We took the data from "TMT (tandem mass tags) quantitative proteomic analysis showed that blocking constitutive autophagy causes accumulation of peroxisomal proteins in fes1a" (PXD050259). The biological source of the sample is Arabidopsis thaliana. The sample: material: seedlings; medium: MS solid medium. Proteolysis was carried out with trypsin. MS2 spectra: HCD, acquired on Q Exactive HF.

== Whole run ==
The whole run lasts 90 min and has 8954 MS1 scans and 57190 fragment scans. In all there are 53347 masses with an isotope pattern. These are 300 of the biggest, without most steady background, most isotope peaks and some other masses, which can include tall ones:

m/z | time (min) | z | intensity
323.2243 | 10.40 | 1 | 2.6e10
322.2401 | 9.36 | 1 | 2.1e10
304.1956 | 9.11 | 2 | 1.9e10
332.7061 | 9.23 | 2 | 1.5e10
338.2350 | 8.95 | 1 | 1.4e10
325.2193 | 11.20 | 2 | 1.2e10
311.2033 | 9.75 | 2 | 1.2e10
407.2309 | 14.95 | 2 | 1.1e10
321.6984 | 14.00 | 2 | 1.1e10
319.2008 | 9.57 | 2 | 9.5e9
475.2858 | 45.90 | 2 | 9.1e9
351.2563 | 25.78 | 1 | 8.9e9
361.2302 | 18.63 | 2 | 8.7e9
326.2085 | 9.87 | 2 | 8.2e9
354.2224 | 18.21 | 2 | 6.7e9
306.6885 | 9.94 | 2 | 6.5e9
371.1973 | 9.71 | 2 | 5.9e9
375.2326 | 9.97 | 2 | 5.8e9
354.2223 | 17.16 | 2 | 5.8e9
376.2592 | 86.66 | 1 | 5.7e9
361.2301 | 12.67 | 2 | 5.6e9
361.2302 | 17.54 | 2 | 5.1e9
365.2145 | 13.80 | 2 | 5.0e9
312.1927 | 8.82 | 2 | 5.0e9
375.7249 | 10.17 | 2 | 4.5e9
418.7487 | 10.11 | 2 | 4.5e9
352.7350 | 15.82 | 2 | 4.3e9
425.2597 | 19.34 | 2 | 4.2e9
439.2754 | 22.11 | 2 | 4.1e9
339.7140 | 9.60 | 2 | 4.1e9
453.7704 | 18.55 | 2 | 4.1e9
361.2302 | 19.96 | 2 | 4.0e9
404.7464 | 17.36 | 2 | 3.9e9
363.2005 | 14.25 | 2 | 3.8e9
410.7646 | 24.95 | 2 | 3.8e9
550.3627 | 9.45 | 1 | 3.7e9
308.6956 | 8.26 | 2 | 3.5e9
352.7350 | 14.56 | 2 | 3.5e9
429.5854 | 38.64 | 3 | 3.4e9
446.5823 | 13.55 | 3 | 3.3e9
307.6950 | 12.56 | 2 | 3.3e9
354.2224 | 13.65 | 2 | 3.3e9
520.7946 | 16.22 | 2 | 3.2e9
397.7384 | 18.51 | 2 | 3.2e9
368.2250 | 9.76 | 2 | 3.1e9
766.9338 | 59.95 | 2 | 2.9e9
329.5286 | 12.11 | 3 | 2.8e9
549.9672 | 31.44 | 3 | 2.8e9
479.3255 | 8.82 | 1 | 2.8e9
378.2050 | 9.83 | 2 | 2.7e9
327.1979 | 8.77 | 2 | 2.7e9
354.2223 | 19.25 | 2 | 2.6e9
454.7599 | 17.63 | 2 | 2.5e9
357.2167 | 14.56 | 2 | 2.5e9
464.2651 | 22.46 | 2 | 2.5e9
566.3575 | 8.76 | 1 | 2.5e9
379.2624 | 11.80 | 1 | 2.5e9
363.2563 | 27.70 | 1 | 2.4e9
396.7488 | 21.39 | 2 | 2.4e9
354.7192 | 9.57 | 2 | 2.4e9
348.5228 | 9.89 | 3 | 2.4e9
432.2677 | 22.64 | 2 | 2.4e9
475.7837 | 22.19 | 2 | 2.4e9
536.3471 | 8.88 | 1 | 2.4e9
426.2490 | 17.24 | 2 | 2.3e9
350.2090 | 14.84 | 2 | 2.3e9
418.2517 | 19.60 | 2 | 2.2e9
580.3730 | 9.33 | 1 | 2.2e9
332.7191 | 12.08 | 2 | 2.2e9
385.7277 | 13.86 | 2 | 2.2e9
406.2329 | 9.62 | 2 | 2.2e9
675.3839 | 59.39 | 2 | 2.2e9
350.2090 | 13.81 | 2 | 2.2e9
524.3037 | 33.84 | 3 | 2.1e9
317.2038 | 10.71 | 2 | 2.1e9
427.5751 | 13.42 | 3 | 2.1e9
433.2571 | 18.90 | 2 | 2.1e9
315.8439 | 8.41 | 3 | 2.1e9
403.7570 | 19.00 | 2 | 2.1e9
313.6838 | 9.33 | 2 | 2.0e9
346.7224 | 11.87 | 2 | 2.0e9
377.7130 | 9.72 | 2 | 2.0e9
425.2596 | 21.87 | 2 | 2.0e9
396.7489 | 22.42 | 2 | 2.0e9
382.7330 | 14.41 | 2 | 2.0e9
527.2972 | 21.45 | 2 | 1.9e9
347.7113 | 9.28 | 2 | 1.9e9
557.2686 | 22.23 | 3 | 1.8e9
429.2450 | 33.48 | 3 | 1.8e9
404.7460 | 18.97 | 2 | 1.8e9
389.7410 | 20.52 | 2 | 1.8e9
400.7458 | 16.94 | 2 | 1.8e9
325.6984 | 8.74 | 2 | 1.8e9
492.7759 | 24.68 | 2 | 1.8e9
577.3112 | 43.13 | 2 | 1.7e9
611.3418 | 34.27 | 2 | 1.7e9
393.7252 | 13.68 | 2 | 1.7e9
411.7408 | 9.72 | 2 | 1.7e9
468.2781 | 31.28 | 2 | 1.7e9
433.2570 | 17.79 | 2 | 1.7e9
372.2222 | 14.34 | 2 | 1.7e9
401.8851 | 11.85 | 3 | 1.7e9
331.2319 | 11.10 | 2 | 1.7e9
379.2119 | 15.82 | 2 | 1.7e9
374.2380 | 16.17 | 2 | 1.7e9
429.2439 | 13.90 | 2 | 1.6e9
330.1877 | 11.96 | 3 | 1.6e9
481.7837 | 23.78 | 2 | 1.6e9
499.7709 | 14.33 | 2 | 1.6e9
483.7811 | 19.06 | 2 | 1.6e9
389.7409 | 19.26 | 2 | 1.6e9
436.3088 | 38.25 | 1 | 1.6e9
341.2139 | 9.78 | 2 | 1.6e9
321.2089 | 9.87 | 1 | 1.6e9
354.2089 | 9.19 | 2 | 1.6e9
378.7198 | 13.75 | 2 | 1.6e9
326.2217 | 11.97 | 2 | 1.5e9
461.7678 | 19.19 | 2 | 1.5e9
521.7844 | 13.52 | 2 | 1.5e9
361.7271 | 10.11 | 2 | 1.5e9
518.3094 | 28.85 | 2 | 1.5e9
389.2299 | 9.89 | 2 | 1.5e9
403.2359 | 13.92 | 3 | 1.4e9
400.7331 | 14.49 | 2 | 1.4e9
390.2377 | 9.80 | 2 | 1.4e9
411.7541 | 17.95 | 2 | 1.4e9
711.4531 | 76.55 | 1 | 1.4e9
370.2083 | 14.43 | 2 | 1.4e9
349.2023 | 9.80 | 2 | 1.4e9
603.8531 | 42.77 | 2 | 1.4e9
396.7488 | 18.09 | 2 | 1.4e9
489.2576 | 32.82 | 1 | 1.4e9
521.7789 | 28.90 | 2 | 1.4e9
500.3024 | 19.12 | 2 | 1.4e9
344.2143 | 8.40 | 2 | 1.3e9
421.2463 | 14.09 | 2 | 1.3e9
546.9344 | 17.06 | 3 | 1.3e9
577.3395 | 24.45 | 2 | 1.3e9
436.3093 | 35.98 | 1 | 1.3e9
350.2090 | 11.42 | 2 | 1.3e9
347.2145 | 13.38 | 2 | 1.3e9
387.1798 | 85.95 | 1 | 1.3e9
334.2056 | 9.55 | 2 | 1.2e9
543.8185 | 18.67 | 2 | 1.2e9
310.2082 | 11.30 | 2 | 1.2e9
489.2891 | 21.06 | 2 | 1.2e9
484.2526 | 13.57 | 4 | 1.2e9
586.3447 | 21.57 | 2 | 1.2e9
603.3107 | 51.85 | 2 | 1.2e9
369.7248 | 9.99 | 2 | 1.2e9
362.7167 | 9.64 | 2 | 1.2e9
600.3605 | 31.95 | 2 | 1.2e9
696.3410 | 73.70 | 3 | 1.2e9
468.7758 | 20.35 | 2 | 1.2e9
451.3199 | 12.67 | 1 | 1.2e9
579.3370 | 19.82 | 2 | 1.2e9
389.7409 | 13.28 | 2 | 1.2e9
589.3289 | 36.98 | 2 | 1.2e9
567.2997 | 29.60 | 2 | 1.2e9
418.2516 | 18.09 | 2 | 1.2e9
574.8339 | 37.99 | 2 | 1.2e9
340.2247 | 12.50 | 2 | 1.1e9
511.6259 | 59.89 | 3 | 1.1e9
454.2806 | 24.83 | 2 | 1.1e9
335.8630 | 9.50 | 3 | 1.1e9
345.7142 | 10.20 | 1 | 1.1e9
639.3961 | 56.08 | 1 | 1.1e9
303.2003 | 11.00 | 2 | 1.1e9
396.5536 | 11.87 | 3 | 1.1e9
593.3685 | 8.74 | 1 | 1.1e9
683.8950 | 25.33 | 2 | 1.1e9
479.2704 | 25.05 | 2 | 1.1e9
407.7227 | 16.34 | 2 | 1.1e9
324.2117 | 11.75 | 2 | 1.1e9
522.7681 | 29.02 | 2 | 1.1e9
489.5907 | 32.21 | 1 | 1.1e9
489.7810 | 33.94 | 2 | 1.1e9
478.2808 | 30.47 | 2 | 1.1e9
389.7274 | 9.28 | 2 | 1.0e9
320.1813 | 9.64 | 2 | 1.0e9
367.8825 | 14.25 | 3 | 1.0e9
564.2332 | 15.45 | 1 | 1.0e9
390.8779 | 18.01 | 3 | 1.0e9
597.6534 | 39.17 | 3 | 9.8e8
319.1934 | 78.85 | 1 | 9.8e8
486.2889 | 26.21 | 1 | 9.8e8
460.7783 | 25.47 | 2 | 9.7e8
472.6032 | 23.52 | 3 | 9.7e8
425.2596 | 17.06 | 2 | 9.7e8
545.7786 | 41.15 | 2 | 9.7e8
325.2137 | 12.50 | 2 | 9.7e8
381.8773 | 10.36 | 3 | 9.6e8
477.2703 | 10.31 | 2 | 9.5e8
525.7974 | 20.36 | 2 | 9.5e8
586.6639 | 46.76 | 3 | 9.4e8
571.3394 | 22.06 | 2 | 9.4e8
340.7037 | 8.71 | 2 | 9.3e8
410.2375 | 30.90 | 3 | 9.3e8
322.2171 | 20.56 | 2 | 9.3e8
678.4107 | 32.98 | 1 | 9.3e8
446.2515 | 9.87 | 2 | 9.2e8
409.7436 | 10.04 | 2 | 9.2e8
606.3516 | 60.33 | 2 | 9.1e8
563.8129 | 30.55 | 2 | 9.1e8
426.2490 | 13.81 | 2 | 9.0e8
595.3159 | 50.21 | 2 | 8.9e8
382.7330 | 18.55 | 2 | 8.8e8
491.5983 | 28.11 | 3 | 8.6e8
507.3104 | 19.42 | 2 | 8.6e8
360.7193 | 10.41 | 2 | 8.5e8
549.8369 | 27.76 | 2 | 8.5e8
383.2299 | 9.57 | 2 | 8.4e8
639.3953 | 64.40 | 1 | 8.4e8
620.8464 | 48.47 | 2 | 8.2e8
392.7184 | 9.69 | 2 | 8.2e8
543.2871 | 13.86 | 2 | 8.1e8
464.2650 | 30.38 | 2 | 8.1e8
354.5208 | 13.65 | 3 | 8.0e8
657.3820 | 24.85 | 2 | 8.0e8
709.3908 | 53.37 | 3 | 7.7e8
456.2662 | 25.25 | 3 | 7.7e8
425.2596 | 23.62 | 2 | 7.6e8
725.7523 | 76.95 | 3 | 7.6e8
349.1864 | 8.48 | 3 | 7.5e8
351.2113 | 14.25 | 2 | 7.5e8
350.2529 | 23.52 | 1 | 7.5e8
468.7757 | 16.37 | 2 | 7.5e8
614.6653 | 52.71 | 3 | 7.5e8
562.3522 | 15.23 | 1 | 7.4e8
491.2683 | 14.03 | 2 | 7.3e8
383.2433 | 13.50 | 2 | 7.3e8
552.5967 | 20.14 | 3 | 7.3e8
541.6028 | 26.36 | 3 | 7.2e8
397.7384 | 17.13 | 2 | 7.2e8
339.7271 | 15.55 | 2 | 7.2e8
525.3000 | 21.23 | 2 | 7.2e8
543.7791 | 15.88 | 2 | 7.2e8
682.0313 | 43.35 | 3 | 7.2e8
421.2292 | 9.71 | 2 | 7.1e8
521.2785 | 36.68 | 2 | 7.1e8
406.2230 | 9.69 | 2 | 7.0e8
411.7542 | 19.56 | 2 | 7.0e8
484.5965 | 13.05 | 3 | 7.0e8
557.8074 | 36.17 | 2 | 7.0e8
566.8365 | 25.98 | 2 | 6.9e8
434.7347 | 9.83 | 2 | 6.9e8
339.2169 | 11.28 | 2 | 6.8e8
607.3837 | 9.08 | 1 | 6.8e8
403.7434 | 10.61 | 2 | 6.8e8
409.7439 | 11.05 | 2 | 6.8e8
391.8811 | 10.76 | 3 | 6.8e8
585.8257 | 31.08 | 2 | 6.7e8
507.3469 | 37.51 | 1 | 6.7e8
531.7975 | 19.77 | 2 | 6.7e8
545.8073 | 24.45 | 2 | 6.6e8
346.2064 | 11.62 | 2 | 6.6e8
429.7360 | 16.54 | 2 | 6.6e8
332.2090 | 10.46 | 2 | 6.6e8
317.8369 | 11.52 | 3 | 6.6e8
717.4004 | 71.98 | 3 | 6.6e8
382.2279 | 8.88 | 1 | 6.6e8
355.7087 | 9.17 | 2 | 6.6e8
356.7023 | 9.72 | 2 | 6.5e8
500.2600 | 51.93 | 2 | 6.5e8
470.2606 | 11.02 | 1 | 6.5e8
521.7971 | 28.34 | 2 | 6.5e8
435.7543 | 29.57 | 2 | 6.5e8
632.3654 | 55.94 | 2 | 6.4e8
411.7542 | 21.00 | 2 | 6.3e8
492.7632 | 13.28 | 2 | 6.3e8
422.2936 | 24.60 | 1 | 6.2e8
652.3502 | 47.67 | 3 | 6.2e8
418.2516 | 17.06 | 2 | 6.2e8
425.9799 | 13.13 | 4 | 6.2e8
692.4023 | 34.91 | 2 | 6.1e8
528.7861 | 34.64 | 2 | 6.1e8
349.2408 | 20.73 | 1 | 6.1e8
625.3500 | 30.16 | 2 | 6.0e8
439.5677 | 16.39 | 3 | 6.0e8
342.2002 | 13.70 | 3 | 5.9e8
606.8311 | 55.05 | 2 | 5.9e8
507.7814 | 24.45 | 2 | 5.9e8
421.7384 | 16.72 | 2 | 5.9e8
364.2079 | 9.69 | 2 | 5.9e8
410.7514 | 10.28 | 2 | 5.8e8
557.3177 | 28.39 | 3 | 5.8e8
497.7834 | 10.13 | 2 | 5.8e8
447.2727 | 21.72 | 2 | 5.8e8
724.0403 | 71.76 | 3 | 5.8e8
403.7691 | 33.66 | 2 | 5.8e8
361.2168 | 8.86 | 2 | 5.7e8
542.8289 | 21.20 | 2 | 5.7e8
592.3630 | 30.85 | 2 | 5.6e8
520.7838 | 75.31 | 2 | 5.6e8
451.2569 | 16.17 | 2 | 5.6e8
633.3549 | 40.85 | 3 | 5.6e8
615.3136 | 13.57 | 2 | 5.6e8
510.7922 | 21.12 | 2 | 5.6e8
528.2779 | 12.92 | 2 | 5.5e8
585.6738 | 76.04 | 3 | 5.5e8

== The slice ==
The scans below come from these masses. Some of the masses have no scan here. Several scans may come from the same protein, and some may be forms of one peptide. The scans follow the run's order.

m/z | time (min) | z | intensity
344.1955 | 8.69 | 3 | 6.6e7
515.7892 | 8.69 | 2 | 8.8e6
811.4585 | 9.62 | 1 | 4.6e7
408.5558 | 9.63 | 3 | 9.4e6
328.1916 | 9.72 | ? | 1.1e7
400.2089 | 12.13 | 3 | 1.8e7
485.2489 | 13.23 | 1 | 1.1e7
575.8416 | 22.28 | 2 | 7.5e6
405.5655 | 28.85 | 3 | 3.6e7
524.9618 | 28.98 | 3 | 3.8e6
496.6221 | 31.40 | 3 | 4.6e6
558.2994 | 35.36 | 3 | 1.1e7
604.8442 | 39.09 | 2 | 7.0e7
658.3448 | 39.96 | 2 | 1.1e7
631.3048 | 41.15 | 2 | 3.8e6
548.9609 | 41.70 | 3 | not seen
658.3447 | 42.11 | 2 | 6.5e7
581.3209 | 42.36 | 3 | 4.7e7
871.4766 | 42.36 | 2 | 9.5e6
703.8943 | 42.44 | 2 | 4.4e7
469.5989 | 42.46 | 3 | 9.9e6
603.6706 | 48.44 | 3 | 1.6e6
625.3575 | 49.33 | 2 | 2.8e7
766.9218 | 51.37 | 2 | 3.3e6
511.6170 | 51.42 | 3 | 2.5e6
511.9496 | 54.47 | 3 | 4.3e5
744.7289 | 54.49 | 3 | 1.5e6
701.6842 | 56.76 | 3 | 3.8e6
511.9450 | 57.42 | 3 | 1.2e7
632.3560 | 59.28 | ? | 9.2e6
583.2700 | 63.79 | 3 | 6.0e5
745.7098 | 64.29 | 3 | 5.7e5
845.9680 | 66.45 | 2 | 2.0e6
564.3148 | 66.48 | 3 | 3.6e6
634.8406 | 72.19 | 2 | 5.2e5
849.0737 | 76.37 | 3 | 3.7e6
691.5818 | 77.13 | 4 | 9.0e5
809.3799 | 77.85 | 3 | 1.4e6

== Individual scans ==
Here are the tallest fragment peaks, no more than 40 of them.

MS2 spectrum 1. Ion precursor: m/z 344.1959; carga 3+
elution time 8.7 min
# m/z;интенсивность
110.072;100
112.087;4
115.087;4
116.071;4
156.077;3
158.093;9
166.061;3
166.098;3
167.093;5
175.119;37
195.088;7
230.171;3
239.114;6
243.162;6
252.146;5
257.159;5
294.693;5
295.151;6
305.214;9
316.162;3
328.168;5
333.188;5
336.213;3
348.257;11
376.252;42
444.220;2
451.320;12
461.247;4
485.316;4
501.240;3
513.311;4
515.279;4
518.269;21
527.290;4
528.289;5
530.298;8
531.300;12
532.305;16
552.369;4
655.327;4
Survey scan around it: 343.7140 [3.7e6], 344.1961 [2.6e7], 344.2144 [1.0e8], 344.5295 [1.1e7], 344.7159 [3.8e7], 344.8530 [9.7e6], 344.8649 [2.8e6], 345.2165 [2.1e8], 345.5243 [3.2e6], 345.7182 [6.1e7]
Annotation:
175.119  y1
333.188  y3
461.247  y4
518.269  y5
655.327  y6
328.168  y6++
376.252  b1
513.311  b2
257.159  b2++
158.093  y1-NH3
316.162  y3-NH3
444.220  y4-NH3
501.240  y5-NH3
348.257  a1
485.316  a2
167.093  internal HG-CO
195.088  internal HG
110.072  imm(H)
112.087  imm(R-NH3)
305.214  cleaved tag
Rank 1: (tmtpro)-AHGQSAR
Conf.: near certain, 99%

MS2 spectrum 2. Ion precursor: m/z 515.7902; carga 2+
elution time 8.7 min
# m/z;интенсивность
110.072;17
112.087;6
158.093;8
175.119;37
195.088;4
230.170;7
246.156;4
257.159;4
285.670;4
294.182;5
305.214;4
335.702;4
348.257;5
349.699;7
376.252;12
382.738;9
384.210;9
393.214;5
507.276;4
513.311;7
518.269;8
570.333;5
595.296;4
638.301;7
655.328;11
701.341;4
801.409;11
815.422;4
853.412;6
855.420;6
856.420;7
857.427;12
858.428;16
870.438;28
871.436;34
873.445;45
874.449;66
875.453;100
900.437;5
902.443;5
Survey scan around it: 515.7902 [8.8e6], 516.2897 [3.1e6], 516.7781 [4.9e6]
Same neutral mass as scan 1, at another charge and at about the same time. The peaks in common include scan 1's b1, b2, y1, y5 and y6.
Annotation:
175.119  y1
246.156  y2
518.269  y5
655.328  y6
376.252  b1
513.311  b2
570.333  b3
349.699  b4++
393.214  b5++
158.093  y1-NH3
638.301  y6-NH3
384.210  b5-H2O++
348.257  a1
507.276  precursor-NH3++
110.072  imm(H)
112.087  imm(R-NH3)
305.214  cleaved tag
Rank 1: (tmtpro)-AHGQSAR
Conf.: near certain, 99%

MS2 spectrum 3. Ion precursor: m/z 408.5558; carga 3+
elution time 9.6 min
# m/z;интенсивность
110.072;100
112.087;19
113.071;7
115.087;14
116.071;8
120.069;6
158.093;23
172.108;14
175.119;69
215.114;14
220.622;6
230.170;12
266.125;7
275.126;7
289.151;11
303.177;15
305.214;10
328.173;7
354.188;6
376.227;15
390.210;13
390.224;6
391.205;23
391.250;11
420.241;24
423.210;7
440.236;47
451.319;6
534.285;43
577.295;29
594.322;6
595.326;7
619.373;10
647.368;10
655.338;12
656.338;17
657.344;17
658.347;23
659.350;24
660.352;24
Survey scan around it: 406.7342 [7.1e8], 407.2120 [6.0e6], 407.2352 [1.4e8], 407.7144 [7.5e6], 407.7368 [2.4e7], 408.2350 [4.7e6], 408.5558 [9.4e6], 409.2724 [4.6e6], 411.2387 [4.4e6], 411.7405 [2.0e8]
Annotation:
175.119  y1
303.177  y2
440.236  y3
220.622  y3++
577.295  y4
289.151  y4++
420.241  b1
534.285  b2
647.368  b3
158.093  y1-NH3
423.210  y3-NH3
619.373  a3
266.125  internal HQ
275.126  internal HH
110.072  imm(H)
112.087  imm(R-NH3)
305.214  cleaved tag
Rank 1: (tmtpro)-N(deam)NIHHQR
Conf.: very likely, 90%
Runners-up: (tmtpro)-NN(deam)IHHQR - long shot, 5%
Localization is not certain.

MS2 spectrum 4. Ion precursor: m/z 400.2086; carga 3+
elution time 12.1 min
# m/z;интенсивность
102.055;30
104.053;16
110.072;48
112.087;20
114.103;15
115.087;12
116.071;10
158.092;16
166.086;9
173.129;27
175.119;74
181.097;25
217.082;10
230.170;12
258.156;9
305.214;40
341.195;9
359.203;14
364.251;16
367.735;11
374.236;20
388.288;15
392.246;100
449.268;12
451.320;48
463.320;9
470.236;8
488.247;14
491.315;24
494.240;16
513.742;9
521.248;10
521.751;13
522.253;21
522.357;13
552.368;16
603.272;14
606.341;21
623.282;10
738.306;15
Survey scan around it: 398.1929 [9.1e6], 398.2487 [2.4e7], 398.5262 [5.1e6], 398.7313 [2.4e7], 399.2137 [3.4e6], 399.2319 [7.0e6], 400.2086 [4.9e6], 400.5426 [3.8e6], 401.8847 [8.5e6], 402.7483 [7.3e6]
Annotation:
175.119  y1
494.240  y4
623.282  y5
738.306  y6
158.092  y1-NH3
102.055  imm(E)
104.053  imm(M)
112.087  imm(R-NH3)
305.214  cleaved tag
Rank 1: (tmtpro)-RDESTMR
Conf.: very likely, 90%

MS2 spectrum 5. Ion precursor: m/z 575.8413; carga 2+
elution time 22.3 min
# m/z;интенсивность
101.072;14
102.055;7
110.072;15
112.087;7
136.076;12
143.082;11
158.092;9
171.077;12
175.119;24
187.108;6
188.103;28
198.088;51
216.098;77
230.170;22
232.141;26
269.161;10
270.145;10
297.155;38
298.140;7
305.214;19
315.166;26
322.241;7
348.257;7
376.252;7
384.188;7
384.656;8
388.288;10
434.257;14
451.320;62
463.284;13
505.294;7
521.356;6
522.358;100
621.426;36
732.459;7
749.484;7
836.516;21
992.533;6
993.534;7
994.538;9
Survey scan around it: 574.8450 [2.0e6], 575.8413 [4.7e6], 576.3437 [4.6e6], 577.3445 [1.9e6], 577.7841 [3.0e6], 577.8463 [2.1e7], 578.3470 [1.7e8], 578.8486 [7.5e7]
Annotation:
451.320  y1
522.358  y2
621.426  y3
749.484  y4
836.516  y5
216.098  b2
315.166  b3
732.459  y4-NH3
198.088  b2-H2O
297.155  b3-H2O
298.140  b3-NH3
384.188  b4-H2O
188.103  a2
187.108  internal VS
101.072  imm(Q)
305.214  cleaved tag
Rank 1: NTVSQVAK(tmtpro)
Conf.: near certain, 99%

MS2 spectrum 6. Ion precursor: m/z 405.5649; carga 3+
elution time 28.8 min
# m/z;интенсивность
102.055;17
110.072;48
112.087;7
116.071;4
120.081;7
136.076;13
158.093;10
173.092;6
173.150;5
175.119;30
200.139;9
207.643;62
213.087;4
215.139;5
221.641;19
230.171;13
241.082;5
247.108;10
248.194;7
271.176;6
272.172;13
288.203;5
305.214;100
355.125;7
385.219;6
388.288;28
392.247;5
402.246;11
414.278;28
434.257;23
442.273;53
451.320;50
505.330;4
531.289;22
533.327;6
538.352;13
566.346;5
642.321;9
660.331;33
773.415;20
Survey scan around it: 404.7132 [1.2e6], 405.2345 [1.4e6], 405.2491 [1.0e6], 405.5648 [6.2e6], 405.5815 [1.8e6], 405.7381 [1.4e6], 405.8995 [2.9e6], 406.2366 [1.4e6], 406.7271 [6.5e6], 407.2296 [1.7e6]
Annotation:
175.119  y1
288.203  y2
402.246  y3
531.289  y4
660.331  y5
773.415  y6
442.273  b1
221.641  b1++
158.093  y1-NH3
271.176  y2-NH3
385.219  y3-NH3
642.321  y5-H2O
414.278  a1
102.055  imm(E)
110.072  imm(H)
112.087  imm(R-NH3)
305.214  cleaved tag
Rank 1: (tmtpro)-HLEENLR
Conf.: near certain, 99%

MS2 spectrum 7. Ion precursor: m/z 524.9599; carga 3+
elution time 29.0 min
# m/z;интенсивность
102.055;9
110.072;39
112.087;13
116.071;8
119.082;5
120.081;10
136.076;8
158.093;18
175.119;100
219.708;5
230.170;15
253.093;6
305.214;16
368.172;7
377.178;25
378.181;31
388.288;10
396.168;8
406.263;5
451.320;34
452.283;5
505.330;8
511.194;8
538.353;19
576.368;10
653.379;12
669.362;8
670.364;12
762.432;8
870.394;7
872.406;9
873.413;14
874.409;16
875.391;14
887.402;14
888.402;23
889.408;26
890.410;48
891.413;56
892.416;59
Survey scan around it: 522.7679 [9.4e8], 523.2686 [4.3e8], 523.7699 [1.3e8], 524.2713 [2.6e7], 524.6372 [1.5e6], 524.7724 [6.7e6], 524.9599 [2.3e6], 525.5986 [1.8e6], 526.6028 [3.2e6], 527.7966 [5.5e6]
Annotation:
451.320  y1
538.353  y2
406.263  b1
505.330  b2
576.368  b3
762.432  b5
102.055  imm(E)
305.214  cleaved tag
Rank 1: (tmtpro)-TVAADEGSSK(tmtpro)
Conf.: very likely, 90%

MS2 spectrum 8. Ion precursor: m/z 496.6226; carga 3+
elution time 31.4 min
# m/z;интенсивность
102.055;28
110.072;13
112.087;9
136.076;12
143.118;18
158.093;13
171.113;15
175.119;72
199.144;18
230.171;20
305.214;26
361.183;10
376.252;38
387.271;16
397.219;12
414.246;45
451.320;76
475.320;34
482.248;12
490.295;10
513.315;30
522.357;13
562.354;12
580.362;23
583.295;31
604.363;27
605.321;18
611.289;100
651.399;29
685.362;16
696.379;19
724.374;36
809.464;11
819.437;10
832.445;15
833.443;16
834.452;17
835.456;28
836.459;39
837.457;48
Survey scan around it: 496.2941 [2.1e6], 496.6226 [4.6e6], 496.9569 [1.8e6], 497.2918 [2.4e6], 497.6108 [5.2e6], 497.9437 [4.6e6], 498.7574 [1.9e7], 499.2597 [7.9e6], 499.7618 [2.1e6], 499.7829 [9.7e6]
Annotation:
451.320  y1
580.362  y2
651.399  y3
482.248  b4
611.289  b5
724.374  b6
837.457  b7
562.354  y2-H2O
583.295  a5
696.379  a6
809.464  a7
102.055  imm(E)
112.087  imm(R-NH3)
305.214  cleaved tag
Rank 1: NRPNEIIAEK(tmtpro)
Conf.: near certain, 99%

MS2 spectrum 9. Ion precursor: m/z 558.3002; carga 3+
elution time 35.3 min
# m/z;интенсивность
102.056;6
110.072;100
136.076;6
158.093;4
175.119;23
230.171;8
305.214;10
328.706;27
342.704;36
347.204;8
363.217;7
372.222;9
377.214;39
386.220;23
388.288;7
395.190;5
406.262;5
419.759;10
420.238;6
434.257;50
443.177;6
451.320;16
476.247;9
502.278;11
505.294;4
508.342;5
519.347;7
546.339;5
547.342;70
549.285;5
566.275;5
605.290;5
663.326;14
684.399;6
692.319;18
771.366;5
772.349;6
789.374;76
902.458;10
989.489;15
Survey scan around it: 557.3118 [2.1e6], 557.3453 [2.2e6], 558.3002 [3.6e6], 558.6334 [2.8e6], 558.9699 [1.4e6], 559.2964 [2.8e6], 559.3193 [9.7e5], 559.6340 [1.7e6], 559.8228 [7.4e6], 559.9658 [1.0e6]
Annotation:
175.119  y1
347.204  y3
476.247  y4
605.290  y5
692.319  y6
789.374  y7
395.190  y7++
902.458  y8
989.489  y9
434.257  b1
547.342  b2
684.399  b3
342.704  b3++
386.220  b4++
158.093  y1-NH3
771.366  y7-H2O
772.349  y7-NH3
377.214  b4-H2O++
406.262  a1
519.347  a2
443.177  internal PSEE
102.056  imm(E)
110.072  imm(H)
305.214  cleaved tag
Rank 1: (tmtpro)-ELHSLPSEETAR
Conf.: near certain, 99%

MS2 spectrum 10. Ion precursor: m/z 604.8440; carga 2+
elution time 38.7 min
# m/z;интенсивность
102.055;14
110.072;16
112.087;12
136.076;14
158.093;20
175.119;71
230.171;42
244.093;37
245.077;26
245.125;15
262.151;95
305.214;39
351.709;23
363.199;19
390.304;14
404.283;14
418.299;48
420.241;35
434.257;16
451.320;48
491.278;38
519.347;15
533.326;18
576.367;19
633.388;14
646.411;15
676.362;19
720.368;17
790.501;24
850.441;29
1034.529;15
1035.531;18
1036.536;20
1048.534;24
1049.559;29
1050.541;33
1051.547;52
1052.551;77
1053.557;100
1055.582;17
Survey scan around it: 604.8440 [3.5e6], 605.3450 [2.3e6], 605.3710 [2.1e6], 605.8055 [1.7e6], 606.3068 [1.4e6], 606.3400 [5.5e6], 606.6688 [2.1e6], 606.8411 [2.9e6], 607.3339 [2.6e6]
Annotation:
175.119  y1
262.151  y2
363.199  y3
676.362  y6
404.283  b1
533.326  b2
646.411  b3
158.093  y1-NH3
245.125  y2-NH3
102.055  imm(E)
112.087  imm(R-NH3)
305.214  cleaved tag
Rank 1: (tmtpro)-VELAETSR
Conf.: near certain, 99%

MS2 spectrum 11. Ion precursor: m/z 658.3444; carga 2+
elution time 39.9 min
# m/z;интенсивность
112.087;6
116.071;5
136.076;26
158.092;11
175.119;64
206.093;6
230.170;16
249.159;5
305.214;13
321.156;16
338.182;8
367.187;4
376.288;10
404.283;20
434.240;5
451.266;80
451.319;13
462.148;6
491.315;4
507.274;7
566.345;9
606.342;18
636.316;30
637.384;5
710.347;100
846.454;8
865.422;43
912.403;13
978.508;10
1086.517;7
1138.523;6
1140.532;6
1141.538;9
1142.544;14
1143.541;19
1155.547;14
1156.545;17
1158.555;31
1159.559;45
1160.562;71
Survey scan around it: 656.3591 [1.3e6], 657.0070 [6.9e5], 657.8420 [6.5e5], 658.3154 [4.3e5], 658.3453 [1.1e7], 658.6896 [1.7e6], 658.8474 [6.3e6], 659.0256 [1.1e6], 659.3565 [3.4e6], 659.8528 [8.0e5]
Annotation:
175.119  y1
338.182  y2
451.266  y3
710.347  y6
912.403  y8
404.283  b1
491.315  b2
606.342  b3
865.422  b6
978.508  b7
158.092  y1-NH3
321.156  y2-NH3
434.240  y3-NH3
376.288  a1
112.087  imm(R-NH3)
136.076  imm(Y)
305.214  cleaved tag
Rank 1: (tmtpro)-VSN(deam)GSDLYR
Conf.: near certain, 99%

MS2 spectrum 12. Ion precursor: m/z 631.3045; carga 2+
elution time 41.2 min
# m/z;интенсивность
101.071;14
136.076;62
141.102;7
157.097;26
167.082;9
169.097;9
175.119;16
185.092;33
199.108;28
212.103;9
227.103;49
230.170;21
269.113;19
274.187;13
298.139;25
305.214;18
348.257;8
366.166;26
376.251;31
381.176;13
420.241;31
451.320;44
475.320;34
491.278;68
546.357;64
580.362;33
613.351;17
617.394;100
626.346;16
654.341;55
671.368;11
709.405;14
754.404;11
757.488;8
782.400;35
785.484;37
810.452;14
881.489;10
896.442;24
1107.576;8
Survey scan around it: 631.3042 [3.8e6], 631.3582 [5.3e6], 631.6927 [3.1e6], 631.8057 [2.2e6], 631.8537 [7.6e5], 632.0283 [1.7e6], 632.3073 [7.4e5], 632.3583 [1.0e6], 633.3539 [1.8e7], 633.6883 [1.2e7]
Annotation:
269.113  y2
366.166  y3
420.241  b1
491.278  b2
654.341  b3
782.400  b4
896.442  b5
626.346  a3
754.404  a4
101.071  imm(Q)
136.076  imm(Y)
305.214  cleaved tag
Rank 1: (tmtpro)-DAYQNPSY
Conf.: likely, 80%
Runners-up: none of these - long shot, 20%

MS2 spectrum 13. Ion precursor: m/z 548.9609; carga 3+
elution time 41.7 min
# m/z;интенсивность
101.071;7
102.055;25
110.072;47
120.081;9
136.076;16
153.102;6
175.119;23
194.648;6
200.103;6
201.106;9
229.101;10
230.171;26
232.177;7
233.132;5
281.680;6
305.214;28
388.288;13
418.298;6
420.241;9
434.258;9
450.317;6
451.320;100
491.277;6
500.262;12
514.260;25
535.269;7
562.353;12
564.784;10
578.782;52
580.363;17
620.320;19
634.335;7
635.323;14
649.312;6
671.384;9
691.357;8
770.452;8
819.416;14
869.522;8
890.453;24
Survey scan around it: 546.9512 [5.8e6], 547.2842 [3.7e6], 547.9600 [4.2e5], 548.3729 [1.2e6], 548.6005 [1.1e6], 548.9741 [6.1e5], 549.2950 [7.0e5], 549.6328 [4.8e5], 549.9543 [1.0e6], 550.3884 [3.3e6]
Annotation: none made
Rank 1: no peptide assigned

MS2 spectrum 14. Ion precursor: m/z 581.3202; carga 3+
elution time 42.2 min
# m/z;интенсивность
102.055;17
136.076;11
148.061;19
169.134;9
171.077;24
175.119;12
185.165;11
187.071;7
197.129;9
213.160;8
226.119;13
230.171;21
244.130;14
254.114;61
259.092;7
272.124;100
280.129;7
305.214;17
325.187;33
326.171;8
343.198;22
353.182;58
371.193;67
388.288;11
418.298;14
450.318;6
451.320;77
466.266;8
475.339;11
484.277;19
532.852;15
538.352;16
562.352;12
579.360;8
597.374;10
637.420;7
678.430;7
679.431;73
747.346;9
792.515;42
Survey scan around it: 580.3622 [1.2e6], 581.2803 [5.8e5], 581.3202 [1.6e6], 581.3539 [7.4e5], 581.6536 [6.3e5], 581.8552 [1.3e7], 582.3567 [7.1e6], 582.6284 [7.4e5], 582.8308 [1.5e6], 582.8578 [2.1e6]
Annotation:
148.061  y1
418.298  b1
475.339  b3++
532.852  b4++
597.374  b5++
259.092  y2-H2O
102.055  imm(E)
305.214  cleaved tag
Rank 1: (tmtpro)-LVK(tmtpro)DESQGEE
Conf.: very likely, 90%

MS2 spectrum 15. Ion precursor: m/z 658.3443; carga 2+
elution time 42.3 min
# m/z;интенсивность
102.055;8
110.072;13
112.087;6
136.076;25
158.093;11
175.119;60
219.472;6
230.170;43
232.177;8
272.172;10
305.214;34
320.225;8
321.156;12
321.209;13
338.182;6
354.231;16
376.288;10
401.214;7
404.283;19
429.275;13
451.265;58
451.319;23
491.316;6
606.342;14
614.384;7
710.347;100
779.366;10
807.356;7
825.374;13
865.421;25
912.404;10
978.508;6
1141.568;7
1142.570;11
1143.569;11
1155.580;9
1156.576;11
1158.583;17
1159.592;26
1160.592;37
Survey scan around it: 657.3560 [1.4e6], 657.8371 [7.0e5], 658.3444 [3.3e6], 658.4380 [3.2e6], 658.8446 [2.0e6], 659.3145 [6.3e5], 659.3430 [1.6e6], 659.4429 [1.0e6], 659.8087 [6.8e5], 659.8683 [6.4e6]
Same precursor as scan 11, but 2 min later. Shared peaks include scan 11's b3, b6, b7, y1, y2, y3, y6 and y8.
Annotation:
175.119  y1
338.182  y2
451.265  y3
710.347  y6
825.374  y7
912.404  y8
404.283  b1
491.316  b2
606.342  b3
865.421  b6
978.508  b7
1141.568  b8
158.093  y1-NH3
321.156  y2-NH3
807.356  y7-H2O
376.288  a1
112.087  imm(R-NH3)
136.076  imm(Y)
305.214  cleaved tag
Rank 1: (tmtpro)-VSN(deam)GSDLYR
Conf.: near certain, 99%

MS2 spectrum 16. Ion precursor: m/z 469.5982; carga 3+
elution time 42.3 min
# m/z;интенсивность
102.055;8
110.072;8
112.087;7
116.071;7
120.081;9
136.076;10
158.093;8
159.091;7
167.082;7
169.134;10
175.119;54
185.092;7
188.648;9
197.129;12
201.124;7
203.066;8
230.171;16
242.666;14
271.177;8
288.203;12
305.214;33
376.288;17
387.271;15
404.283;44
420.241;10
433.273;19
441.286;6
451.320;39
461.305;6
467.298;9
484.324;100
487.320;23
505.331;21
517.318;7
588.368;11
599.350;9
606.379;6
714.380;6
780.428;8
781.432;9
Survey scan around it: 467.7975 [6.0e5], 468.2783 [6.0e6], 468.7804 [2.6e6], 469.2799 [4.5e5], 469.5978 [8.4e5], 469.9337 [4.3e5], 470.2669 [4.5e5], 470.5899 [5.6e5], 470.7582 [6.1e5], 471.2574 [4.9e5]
Annotation:
175.119  y1
288.203  y2
387.271  y3
484.324  y4
242.666  y4++
599.350  y5
714.380  y6
404.283  b1
505.331  b2
606.379  b3
158.093  y1-NH3
271.177  y2-NH3
467.298  y4-NH3
487.320  b2-H2O
588.368  b3-H2O
376.288  a1
169.134  internal PV-CO
197.129  internal PV
203.066  internal SD
112.087  imm(R-NH3)
305.214  cleaved tag
Rank 1: (tmtpro)-VTTSDDPVIR
Conf.: near certain, 99%

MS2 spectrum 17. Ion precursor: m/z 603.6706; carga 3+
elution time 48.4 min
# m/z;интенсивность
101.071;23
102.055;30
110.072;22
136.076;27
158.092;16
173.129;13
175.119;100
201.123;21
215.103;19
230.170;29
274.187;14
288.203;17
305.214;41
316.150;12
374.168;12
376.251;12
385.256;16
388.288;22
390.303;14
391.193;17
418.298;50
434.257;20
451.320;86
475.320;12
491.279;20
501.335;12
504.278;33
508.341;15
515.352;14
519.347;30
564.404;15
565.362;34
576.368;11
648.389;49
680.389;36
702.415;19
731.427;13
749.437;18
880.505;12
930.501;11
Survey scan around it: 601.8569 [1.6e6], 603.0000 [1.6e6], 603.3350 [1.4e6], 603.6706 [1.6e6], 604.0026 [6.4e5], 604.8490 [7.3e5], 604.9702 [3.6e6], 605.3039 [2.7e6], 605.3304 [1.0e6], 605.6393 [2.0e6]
Annotation:
175.119  y1
391.193  y3
504.278  y4
702.415  y6
930.501  y8
418.298  b1
519.347  b2
648.389  b3
749.437  b4
158.092  y1-NH3
374.168  y3-NH3
501.335  b2-H2O
731.427  b4-H2O
390.303  a1
101.071  imm(Q)
102.055  imm(E)
305.214  cleaved tag
Rank 1: (tmtpro)-ITETQNNVVITDR isolated at M+2
Conf.: near certain, 99%

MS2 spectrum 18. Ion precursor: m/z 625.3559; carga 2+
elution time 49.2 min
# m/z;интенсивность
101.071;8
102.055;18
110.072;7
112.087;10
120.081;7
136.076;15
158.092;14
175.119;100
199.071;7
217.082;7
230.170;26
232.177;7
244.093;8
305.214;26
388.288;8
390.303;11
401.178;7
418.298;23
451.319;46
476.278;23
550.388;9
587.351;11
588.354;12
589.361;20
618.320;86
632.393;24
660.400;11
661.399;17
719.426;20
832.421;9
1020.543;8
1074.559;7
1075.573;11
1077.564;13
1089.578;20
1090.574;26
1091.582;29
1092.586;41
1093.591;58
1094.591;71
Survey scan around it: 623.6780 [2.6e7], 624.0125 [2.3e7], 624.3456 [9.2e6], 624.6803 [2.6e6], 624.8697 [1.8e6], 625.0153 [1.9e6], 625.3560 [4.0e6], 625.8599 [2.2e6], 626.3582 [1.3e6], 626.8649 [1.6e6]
Annotation:
175.119  y1
618.320  y5
832.421  y7
418.298  b1
632.393  b3
719.426  b4
158.092  y1-NH3
401.178  y3-NH3
390.303  a1
101.071  imm(Q)
112.087  imm(R-NH3)
305.214  cleaved tag
Rank 1: (tmtpro)-IVDSIQDR
Conf.: very likely, 95%

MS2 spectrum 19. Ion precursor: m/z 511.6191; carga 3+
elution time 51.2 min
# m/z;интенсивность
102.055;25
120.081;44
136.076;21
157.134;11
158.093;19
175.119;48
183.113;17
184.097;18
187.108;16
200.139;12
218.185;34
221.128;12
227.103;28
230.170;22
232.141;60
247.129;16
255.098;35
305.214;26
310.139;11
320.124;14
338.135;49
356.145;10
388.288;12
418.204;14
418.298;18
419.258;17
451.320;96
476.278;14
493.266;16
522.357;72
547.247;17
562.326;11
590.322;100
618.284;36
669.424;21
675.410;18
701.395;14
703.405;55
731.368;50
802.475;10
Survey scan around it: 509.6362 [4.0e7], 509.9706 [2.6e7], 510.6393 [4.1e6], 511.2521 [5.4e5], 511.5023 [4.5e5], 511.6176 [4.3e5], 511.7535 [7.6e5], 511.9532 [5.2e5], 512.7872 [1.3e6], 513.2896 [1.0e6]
Annotation:
175.119  y1
232.141  y2
418.204  y4
547.247  y5
618.284  y6
731.368  y7
419.258  b1
476.278  b2
590.322  b3
703.405  b4
802.475  b5
158.093  y1-NH3
562.326  a3
675.410  a4
102.055  imm(E)
305.214  cleaved tag
Rank 1: (tmtpro)-NGNLVLAEADGR
Conf.: near certain, 99%

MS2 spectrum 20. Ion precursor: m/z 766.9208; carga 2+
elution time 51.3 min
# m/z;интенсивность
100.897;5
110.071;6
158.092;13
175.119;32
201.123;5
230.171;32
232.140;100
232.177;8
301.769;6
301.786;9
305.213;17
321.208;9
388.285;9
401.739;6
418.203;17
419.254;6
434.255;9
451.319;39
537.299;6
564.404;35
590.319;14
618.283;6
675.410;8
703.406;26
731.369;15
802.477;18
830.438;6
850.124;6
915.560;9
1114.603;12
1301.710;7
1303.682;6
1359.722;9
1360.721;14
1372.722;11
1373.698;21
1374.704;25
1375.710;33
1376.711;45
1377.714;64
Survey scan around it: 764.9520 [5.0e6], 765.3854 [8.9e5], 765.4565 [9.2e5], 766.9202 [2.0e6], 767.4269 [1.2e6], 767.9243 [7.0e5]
Same neutral mass as scan 19, at another charge and at about the same time. Shared peaks include scan 19's b3, b4, b5, y1, y2, y4, y6 and y7.
Annotation:
175.119  y1
232.140  y2
418.203  y4
618.283  y6
731.369  y7
830.438  y8
1114.603  y11
419.254  b1
590.319  b3
703.406  b4
802.477  b5
915.560  b6
1301.710  b10
158.092  y1-NH3
675.410  a4
305.213  cleaved tag
Rank 1: (tmtpro)-NGNLVLAEADGR
Conf.: near certain, 99%

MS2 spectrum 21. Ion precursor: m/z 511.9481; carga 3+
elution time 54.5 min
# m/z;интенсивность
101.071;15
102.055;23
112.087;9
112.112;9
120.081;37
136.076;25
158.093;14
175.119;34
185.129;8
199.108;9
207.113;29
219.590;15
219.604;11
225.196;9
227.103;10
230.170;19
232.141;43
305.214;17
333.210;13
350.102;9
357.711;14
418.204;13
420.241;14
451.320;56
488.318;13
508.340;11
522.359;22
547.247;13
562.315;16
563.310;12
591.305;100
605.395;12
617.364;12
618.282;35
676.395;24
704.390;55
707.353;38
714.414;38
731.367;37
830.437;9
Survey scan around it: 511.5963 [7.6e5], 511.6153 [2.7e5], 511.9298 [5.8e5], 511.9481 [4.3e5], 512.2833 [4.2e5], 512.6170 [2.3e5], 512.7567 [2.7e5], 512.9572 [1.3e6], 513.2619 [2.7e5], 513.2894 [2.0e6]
Relative to scan 19, the neutral mass is about 0.99 Da heavier. Recurring here: that scan's y1, y2, y4, y5, y6 and y7. Moved by the same mass: scan 19's b1 to 420.241, b3 to 591.305, b4 to 704.390.
Annotation:
175.119  y1
232.141  y2
418.204  y4
547.247  y5
618.282  y6
731.367  y7
830.437  y8
420.241  b1
591.305  b3
704.390  b4
158.093  y1-NH3
563.310  a3
676.395  a4
185.129  internal LA
102.055  imm(E)
112.087  imm(R-NH3)
305.214  cleaved tag
Rank 1: (tmtpro)-N(deam)GNLVLAEADGR
Conf.: very likely, 90%

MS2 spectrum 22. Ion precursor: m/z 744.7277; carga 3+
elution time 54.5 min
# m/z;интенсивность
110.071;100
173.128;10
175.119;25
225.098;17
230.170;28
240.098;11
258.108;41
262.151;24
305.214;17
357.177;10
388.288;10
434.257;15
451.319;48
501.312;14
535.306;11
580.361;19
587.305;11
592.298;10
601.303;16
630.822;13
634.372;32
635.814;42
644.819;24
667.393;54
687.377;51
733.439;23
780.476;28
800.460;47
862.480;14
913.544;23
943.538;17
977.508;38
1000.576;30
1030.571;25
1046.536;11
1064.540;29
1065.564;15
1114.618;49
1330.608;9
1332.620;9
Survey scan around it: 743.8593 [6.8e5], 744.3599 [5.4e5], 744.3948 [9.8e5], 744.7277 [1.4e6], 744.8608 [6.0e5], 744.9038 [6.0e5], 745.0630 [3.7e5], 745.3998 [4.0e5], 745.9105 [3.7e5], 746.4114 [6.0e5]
Annotation:
451.319  y1
580.361  y2
667.393  y3
780.476  y4
943.538  y5
1030.571  y6
434.257  b1
535.306  b2
634.372  b3
733.439  b4
862.480  b5
977.508  b6
1064.540  b7
601.303  b8++
644.819  b9++
1046.536  b7-H2O
592.298  b8-H2O++
635.814  b9-H2O++
225.098  internal SH
110.071  imm(H)
305.214  cleaved tag
Rank 1: (tmtpro)-ETVVEDSHSYLSEK(tmtpro) isolated at M+1
Conf.: near certain, 99%

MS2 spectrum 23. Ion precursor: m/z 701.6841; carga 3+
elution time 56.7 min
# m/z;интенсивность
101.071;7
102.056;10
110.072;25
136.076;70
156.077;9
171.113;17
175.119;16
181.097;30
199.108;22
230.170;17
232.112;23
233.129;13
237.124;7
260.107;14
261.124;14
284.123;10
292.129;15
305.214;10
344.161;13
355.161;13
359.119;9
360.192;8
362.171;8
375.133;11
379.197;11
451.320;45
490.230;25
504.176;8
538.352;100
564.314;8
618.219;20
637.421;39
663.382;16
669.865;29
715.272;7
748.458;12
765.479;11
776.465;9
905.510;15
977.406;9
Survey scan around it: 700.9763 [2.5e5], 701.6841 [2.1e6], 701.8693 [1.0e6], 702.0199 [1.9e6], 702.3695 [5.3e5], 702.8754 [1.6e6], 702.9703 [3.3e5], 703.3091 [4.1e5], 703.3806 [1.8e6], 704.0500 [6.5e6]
Annotation:
451.320  y1
538.352  y2
637.421  y3
765.479  y4
260.107  b2
375.133  b3
504.176  b4
618.219  b5
715.272  b6
977.406  b8
748.458  y4-NH3
232.112  a2
171.113  internal PT-CO
181.097  internal PT-H2O
199.108  internal PT
233.129  internal PY-CO
261.124  internal PY
292.129  internal YQ
344.161  internal PTY-H2O
359.119  internal DEN
360.192  internal PYV
362.171  internal PTY
490.230  internal PTYQ
101.071  imm(Q)
102.056  imm(E)
136.076  imm(Y)
305.214  cleaved tag
Rank 1: C(cam)VDENPYVPTYQVSK(tmtpro)
Conf.: near certain, 99%

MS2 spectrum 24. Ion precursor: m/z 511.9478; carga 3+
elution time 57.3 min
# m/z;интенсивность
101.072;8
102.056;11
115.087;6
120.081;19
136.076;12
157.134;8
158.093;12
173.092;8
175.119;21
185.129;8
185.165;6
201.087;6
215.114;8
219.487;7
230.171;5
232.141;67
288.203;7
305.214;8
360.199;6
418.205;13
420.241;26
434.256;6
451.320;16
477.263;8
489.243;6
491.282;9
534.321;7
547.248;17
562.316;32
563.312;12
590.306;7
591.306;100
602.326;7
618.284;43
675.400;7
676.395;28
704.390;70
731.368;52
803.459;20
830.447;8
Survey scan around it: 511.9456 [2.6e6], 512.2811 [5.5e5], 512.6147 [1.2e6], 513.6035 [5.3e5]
The same precursor as scan 21, but 3 min later. Recurring here: that scan's b3, b4, y1, y2, y4, y5, y6 and y7.
Annotation:
175.119  y1
232.141  y2
418.205  y4
547.248  y5
618.284  y6
731.368  y7
420.241  b1
477.263  b2
591.306  b3
704.390  b4
803.459  b5
158.093  y1-NH3
215.114  y2-NH3
563.312  a3
676.395  a4
157.134  internal LA-CO
173.092  internal AE-CO
185.129  internal LA
201.087  internal AE
102.056  imm(E)
305.214  cleaved tag
Rank 1: (tmtpro)-N(deam)GNLVLAEADGR
Conf.: near certain, 99%

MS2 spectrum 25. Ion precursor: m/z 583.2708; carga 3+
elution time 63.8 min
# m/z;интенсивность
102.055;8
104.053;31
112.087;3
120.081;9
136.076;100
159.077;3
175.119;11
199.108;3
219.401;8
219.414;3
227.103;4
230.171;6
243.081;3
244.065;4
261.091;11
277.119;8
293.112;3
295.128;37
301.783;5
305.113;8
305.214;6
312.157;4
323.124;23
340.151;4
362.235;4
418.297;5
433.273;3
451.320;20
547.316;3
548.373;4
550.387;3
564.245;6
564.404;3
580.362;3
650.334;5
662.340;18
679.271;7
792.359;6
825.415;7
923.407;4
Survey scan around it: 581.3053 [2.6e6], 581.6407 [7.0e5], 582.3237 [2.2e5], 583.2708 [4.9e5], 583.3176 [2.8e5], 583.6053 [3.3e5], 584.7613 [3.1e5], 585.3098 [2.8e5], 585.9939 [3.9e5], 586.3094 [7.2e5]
Annotation:
175.119  y1
564.245  y4
679.271  y5
792.359  y6
362.235  b1
433.273  b2
547.316  b3
662.340  b4
825.415  b5
243.081  internal EM-H2O
261.091  internal EM
102.055  imm(E)
104.053  imm(M)
112.087  imm(R-NH3)
136.076  imm(Y)
305.214  cleaved tag
Rank 1: (tmtpro)-GANDYMLDEMER
Conf.: near certain, 99%

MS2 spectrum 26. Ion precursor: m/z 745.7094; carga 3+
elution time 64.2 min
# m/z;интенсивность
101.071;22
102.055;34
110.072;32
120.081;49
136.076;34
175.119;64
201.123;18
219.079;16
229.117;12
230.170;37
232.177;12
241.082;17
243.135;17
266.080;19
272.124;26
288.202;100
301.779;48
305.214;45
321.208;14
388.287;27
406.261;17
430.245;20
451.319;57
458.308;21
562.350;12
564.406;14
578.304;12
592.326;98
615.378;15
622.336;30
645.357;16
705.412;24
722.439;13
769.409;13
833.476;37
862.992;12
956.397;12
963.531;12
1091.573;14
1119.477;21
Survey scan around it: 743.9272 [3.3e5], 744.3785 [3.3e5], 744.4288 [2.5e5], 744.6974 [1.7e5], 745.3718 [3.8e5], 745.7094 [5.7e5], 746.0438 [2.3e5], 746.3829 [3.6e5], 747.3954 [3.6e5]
Annotation:
266.080  y2
406.261  b1
592.326  b3
705.412  b4
833.476  b5
1091.573  b7
101.071  imm(Q)
102.055  imm(E)
305.214  cleaved tag
Rank 1: (tmtpro)-TGELQEEVEK(tmtpro)AM(ox)C(cam)S
Conf.: likely, 75%
Runners-up: none of these - long shot, 25%

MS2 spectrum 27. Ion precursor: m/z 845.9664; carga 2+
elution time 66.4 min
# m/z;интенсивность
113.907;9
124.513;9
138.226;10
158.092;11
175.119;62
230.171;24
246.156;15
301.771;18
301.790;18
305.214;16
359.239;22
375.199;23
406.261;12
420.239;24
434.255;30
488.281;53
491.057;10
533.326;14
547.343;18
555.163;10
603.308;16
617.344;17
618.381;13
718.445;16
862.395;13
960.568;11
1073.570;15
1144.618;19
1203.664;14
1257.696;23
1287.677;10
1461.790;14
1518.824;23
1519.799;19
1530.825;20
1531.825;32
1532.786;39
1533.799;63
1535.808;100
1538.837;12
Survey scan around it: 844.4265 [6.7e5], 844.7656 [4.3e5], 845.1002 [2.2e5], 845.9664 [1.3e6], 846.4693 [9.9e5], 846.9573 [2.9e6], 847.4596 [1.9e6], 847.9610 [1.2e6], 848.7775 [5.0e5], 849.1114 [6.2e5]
Annotation:
175.119  y1
359.239  y3
488.281  y4
603.308  y5
1073.570  y9
1144.618  y10
1257.696  y11
434.255  b1
547.343  b2
618.381  b3
960.568  b6
1203.664  b8
158.092  y1-NH3
406.261  a1
305.214  cleaved tag
Rank 1: (tmtpro)-ELATQIQDEALR
Conf.: near certain, 99%

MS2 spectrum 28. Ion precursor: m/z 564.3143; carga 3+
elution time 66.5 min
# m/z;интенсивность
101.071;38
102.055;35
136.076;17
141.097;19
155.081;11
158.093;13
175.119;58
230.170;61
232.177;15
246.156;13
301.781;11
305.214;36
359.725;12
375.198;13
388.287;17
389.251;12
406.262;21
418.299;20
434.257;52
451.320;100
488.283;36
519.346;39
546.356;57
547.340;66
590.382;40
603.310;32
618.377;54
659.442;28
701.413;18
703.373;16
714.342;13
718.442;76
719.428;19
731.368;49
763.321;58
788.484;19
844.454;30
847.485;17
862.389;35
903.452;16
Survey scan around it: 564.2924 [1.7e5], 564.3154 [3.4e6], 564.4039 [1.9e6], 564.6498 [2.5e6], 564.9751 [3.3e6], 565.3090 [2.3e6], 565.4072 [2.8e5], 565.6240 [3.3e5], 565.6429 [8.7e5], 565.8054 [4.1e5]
Same neutral mass as scan 27, in a different charge state and at about the same time. Recurring here: that scan's b1, b2, b3, y1, y4 and y5.
Annotation:
175.119  y1
488.283  y4
603.310  y5
731.368  y6
844.454  y7
434.257  b1
547.340  b2
618.377  b3
719.428  b4
847.485  b5
158.093  y1-NH3
714.342  y6-NH3
701.413  b4-H2O
406.262  a1
519.346  a2
590.382  a3
101.071  imm(Q)
102.055  imm(E)
305.214  cleaved tag
Rank 1: (tmtpro)-ELATQIQDEALR
Conf.: near certain, 99%
Apparently also in the isolation window: (tmtpro)-TLAQIVGSEDEAR [z=3] - y2 246.156, y3 375.198, b4 718.442, y7 763.321, y8 862.389

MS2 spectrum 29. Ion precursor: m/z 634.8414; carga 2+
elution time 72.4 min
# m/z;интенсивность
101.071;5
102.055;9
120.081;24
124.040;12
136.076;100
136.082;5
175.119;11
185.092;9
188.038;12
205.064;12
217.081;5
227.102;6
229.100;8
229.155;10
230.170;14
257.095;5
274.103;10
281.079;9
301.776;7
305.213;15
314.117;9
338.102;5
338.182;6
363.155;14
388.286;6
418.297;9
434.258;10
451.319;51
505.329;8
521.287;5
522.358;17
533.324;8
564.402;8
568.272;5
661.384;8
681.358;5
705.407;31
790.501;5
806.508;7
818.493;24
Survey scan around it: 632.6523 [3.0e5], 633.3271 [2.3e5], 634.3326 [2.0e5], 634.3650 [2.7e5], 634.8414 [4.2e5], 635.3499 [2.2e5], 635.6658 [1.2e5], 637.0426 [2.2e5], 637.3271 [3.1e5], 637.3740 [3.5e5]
Annotation: none made
Rank 1: no reliable match

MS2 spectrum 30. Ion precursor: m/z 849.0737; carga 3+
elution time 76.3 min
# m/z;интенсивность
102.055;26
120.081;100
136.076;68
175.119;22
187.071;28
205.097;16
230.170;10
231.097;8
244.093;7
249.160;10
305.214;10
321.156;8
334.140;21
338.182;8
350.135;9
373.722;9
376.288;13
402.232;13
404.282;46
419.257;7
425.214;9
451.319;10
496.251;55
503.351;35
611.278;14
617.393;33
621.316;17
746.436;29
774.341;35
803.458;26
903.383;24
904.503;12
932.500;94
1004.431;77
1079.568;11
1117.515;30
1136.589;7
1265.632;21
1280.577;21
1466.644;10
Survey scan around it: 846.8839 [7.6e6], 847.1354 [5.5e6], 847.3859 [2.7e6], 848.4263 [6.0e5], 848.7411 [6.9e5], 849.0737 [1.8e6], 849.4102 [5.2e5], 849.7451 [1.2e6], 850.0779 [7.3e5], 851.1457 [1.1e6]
Annotation:
175.119  y1
338.182  y2
425.214  y3
496.251  y4
611.278  y5
774.341  y6
903.383  y7
1004.431  y8
1117.515  y9
1280.577  y10
1466.644  y12
404.282  b1
503.351  b2
617.393  b3
746.436  b4
803.458  b5
932.500  b6
1079.568  b7
1136.589  b8
1265.632  b9
321.156  y2-NH3
376.288  a1
904.503  a6
187.071  internal EG
205.097  internal FG
231.097  internal TE
244.093  internal NE
334.140  internal GEF
350.135  internal GEY
102.055  imm(E)
120.081  imm(F)
136.076  imm(Y)
305.214  cleaved tag
Rank 1: (tmtpro)-VVNEGEFGEYITEYDASYR
Conf.: near certain, 99%

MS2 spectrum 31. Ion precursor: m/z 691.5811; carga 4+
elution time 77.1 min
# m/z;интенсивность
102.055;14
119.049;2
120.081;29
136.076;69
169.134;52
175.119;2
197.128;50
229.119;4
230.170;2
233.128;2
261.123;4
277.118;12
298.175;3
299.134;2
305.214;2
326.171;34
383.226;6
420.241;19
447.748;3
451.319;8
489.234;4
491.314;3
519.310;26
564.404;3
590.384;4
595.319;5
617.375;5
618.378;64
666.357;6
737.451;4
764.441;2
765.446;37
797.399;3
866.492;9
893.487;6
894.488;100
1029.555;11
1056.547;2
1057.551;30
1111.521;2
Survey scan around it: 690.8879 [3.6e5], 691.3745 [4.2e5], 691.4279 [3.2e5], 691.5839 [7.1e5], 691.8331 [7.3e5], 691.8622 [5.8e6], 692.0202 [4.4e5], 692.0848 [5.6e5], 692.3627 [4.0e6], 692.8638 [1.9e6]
Annotation:
175.119  y1
595.319  y5
666.357  y6
797.399  b4
1111.521  b7
102.055  imm(E)
120.081  imm(F)
136.076  imm(Y)
305.214  cleaved tag
Rank 1: (tmtpro)-ETFDEANPFANEGEEIASVAYR
Conf.: toss-up, 60%
Runners-up: none of these - toss-up, 40%

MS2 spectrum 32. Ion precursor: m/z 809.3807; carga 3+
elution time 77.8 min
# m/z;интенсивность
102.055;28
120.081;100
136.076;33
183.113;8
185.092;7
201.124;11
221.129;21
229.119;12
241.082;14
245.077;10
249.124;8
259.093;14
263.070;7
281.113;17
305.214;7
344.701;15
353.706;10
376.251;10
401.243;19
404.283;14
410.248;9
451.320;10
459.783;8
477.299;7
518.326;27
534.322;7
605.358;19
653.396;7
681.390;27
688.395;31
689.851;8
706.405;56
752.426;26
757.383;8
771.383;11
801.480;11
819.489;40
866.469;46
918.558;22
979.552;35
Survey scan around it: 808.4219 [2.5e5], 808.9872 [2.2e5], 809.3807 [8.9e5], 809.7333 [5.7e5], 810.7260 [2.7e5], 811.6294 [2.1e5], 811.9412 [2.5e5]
Annotation:
281.113  y2
376.251  b1
477.299  b2
534.322  b3
605.358  b4
706.405  b5
819.489  b6
918.558  b7
688.395  b5-H2O
801.480  b6-H2O
183.113  internal VT-H2O
201.124  internal VT
221.129  internal TF-CO
241.082  internal EE-H2O
249.124  internal TF
259.093  internal EE
263.070  internal DM(ox)
102.055  imm(E)
120.081  imm(F)
305.214  cleaved tag
Rank 1: (tmtpro)-ATGATLVTTFADM(ox)EGEETFD
Conf.: very likely, 90%

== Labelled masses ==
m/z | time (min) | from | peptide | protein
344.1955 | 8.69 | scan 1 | (tmtpro)-AHGQSAR | CCT1
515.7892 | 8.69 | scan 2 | (tmtpro)-AHGQSAR | CCT1
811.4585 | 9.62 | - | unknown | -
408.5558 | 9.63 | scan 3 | (tmtpro)-N(deam)NIHHQR (site uncertain) | TIF3D1
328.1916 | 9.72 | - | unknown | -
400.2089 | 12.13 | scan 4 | (tmtpro)-RDESTMR | At1g78830
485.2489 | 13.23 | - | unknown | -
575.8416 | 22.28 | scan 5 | NTVSQVAK(tmtpro) | PAL2 (or a close relative)
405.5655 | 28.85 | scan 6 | (tmtpro)-HLEENLR | PAL2 (or a close relative)
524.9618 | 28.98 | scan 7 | (tmtpro)-TVAADEGSSK(tmtpro) | SSRP1
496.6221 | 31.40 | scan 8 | NRPNEIIAEK(tmtpro) | CIP7
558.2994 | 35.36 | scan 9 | (tmtpro)-ELHSLPSEETAR | CIP7
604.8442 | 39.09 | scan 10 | (tmtpro)-VELAETSR | PAL2
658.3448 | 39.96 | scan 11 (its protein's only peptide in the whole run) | (tmtpro)-VSN(deam)GSDLYR | DEGP1 (rests on one peptide)
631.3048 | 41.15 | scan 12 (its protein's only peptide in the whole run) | (tmtpro)-DAYQNPSY (uncertain) | Fiber (DUF1218) (A0A384KNR2), if the peptide is right (rests on one peptide)
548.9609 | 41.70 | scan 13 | unknown | -
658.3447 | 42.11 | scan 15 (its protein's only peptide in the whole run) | (tmtpro)-VSN(deam)GSDLYR | DEGP1 (rests on one peptide)
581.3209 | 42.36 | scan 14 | (tmtpro)-LVK(tmtpro)DESQGEE | CCT1
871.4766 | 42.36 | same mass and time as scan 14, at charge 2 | (tmtpro)-LVK(tmtpro)DESQGEE | CCT1
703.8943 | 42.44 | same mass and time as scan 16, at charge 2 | (tmtpro)-VTTSDDPVIR | TIF3D1
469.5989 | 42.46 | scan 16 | (tmtpro)-VTTSDDPVIR | TIF3D1
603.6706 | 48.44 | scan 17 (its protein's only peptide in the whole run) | (tmtpro)-ITETQNNVVITDR isolated at M+2 | PFK7 (rests on one peptide)
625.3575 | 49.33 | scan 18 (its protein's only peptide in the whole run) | (tmtpro)-IVDSIQDR | PFK7 (or a close relative) (rests on one peptide)
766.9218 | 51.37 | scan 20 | (tmtpro)-NGNLVLAEADGR | At1g78830
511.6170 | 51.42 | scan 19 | (tmtpro)-NGNLVLAEADGR | At1g78830
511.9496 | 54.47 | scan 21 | (tmtpro)-N(deam)GNLVLAEADGR | At1g78830
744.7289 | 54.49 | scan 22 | (tmtpro)-ETVVEDSHSYLSEK(tmtpro) isolated at M+1 | CIP7
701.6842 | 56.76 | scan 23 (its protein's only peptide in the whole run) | C(cam)VDENPYVPTYQVSK(tmtpro) | At5g19440 (Q29Q34) (rests on one peptide)
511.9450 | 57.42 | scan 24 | (tmtpro)-N(deam)GNLVLAEADGR | At1g78830
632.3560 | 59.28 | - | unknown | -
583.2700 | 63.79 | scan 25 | (tmtpro)-GANDYMLDEMER | CCT1
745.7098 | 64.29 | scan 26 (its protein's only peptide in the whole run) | (tmtpro)-TGELQEEVEK(tmtpro)AM(ox)C(cam)S (uncertain) | GRXS14, if the peptide is right (rests on one peptide)
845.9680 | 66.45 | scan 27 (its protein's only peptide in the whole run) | (tmtpro)-ELATQIQDEALR | RH40 (rests on one peptide)
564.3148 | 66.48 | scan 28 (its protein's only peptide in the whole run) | (tmtpro)-ELATQIQDEALR | RH40 (rests on one peptide)
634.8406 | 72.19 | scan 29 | unknown | -
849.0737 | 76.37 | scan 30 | (tmtpro)-VVNEGEFGEYITEYDASYR | At1g78830
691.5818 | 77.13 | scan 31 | (tmtpro)-ETFDEANPFANEGEEIASVAYR (uncertain) | TIF3D1, if the peptide is right
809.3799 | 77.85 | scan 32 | (tmtpro)-ATGATLVTTFADM(ox)EGEETFD | CCT1

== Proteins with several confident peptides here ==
- Scans 1, 2, 14, 25 and 32: 4 peptides of T-complex protein 1 subunit alpha (CCT1, P28769). These scans cover residues 203-209, 325-344, 382-393 and 536-545 of its 545 residues.
- Scans 3 and 16: 2 peptides of Eukaryotic translation initiation factor 3 subunit D (TIF3D1, P56820). These scans cover residues 169-175 and 250-259 of its 591 residues. Scan 31 may belong here too.
- Scans 4, 19, 20, 21, 24 and 30: 3 peptides of EP1-like glycoprotein 2 (At1g78830, Q9ZVA2). These scans cover residues 32-50, 86-92 and 114-125 of its 455 residues.
- Scans 5, 6 and 10: 3 peptides of Phenylalanine ammonia-lyase 2 (PAL2, P45724). These scans cover residues 81-88, 528-534 and 539-546 of its 717 residues. 2 of the peptides could also come from a close relative.
- Scans 8, 9 and 22: 3 peptides of COP1-interacting protein 7 (CIP7, O80386). These scans cover residues 892-905, 924-935 and 938-947 of its 1058 residues.
- Scans 17 and 18: 2 peptides of ATP-dependent 6-phosphofructokinase 7 (PFK7, Q9C5J7). These scans cover residues 172-179 and 424-436 of its 485 residues. 1 of the peptides could also come from a close relative.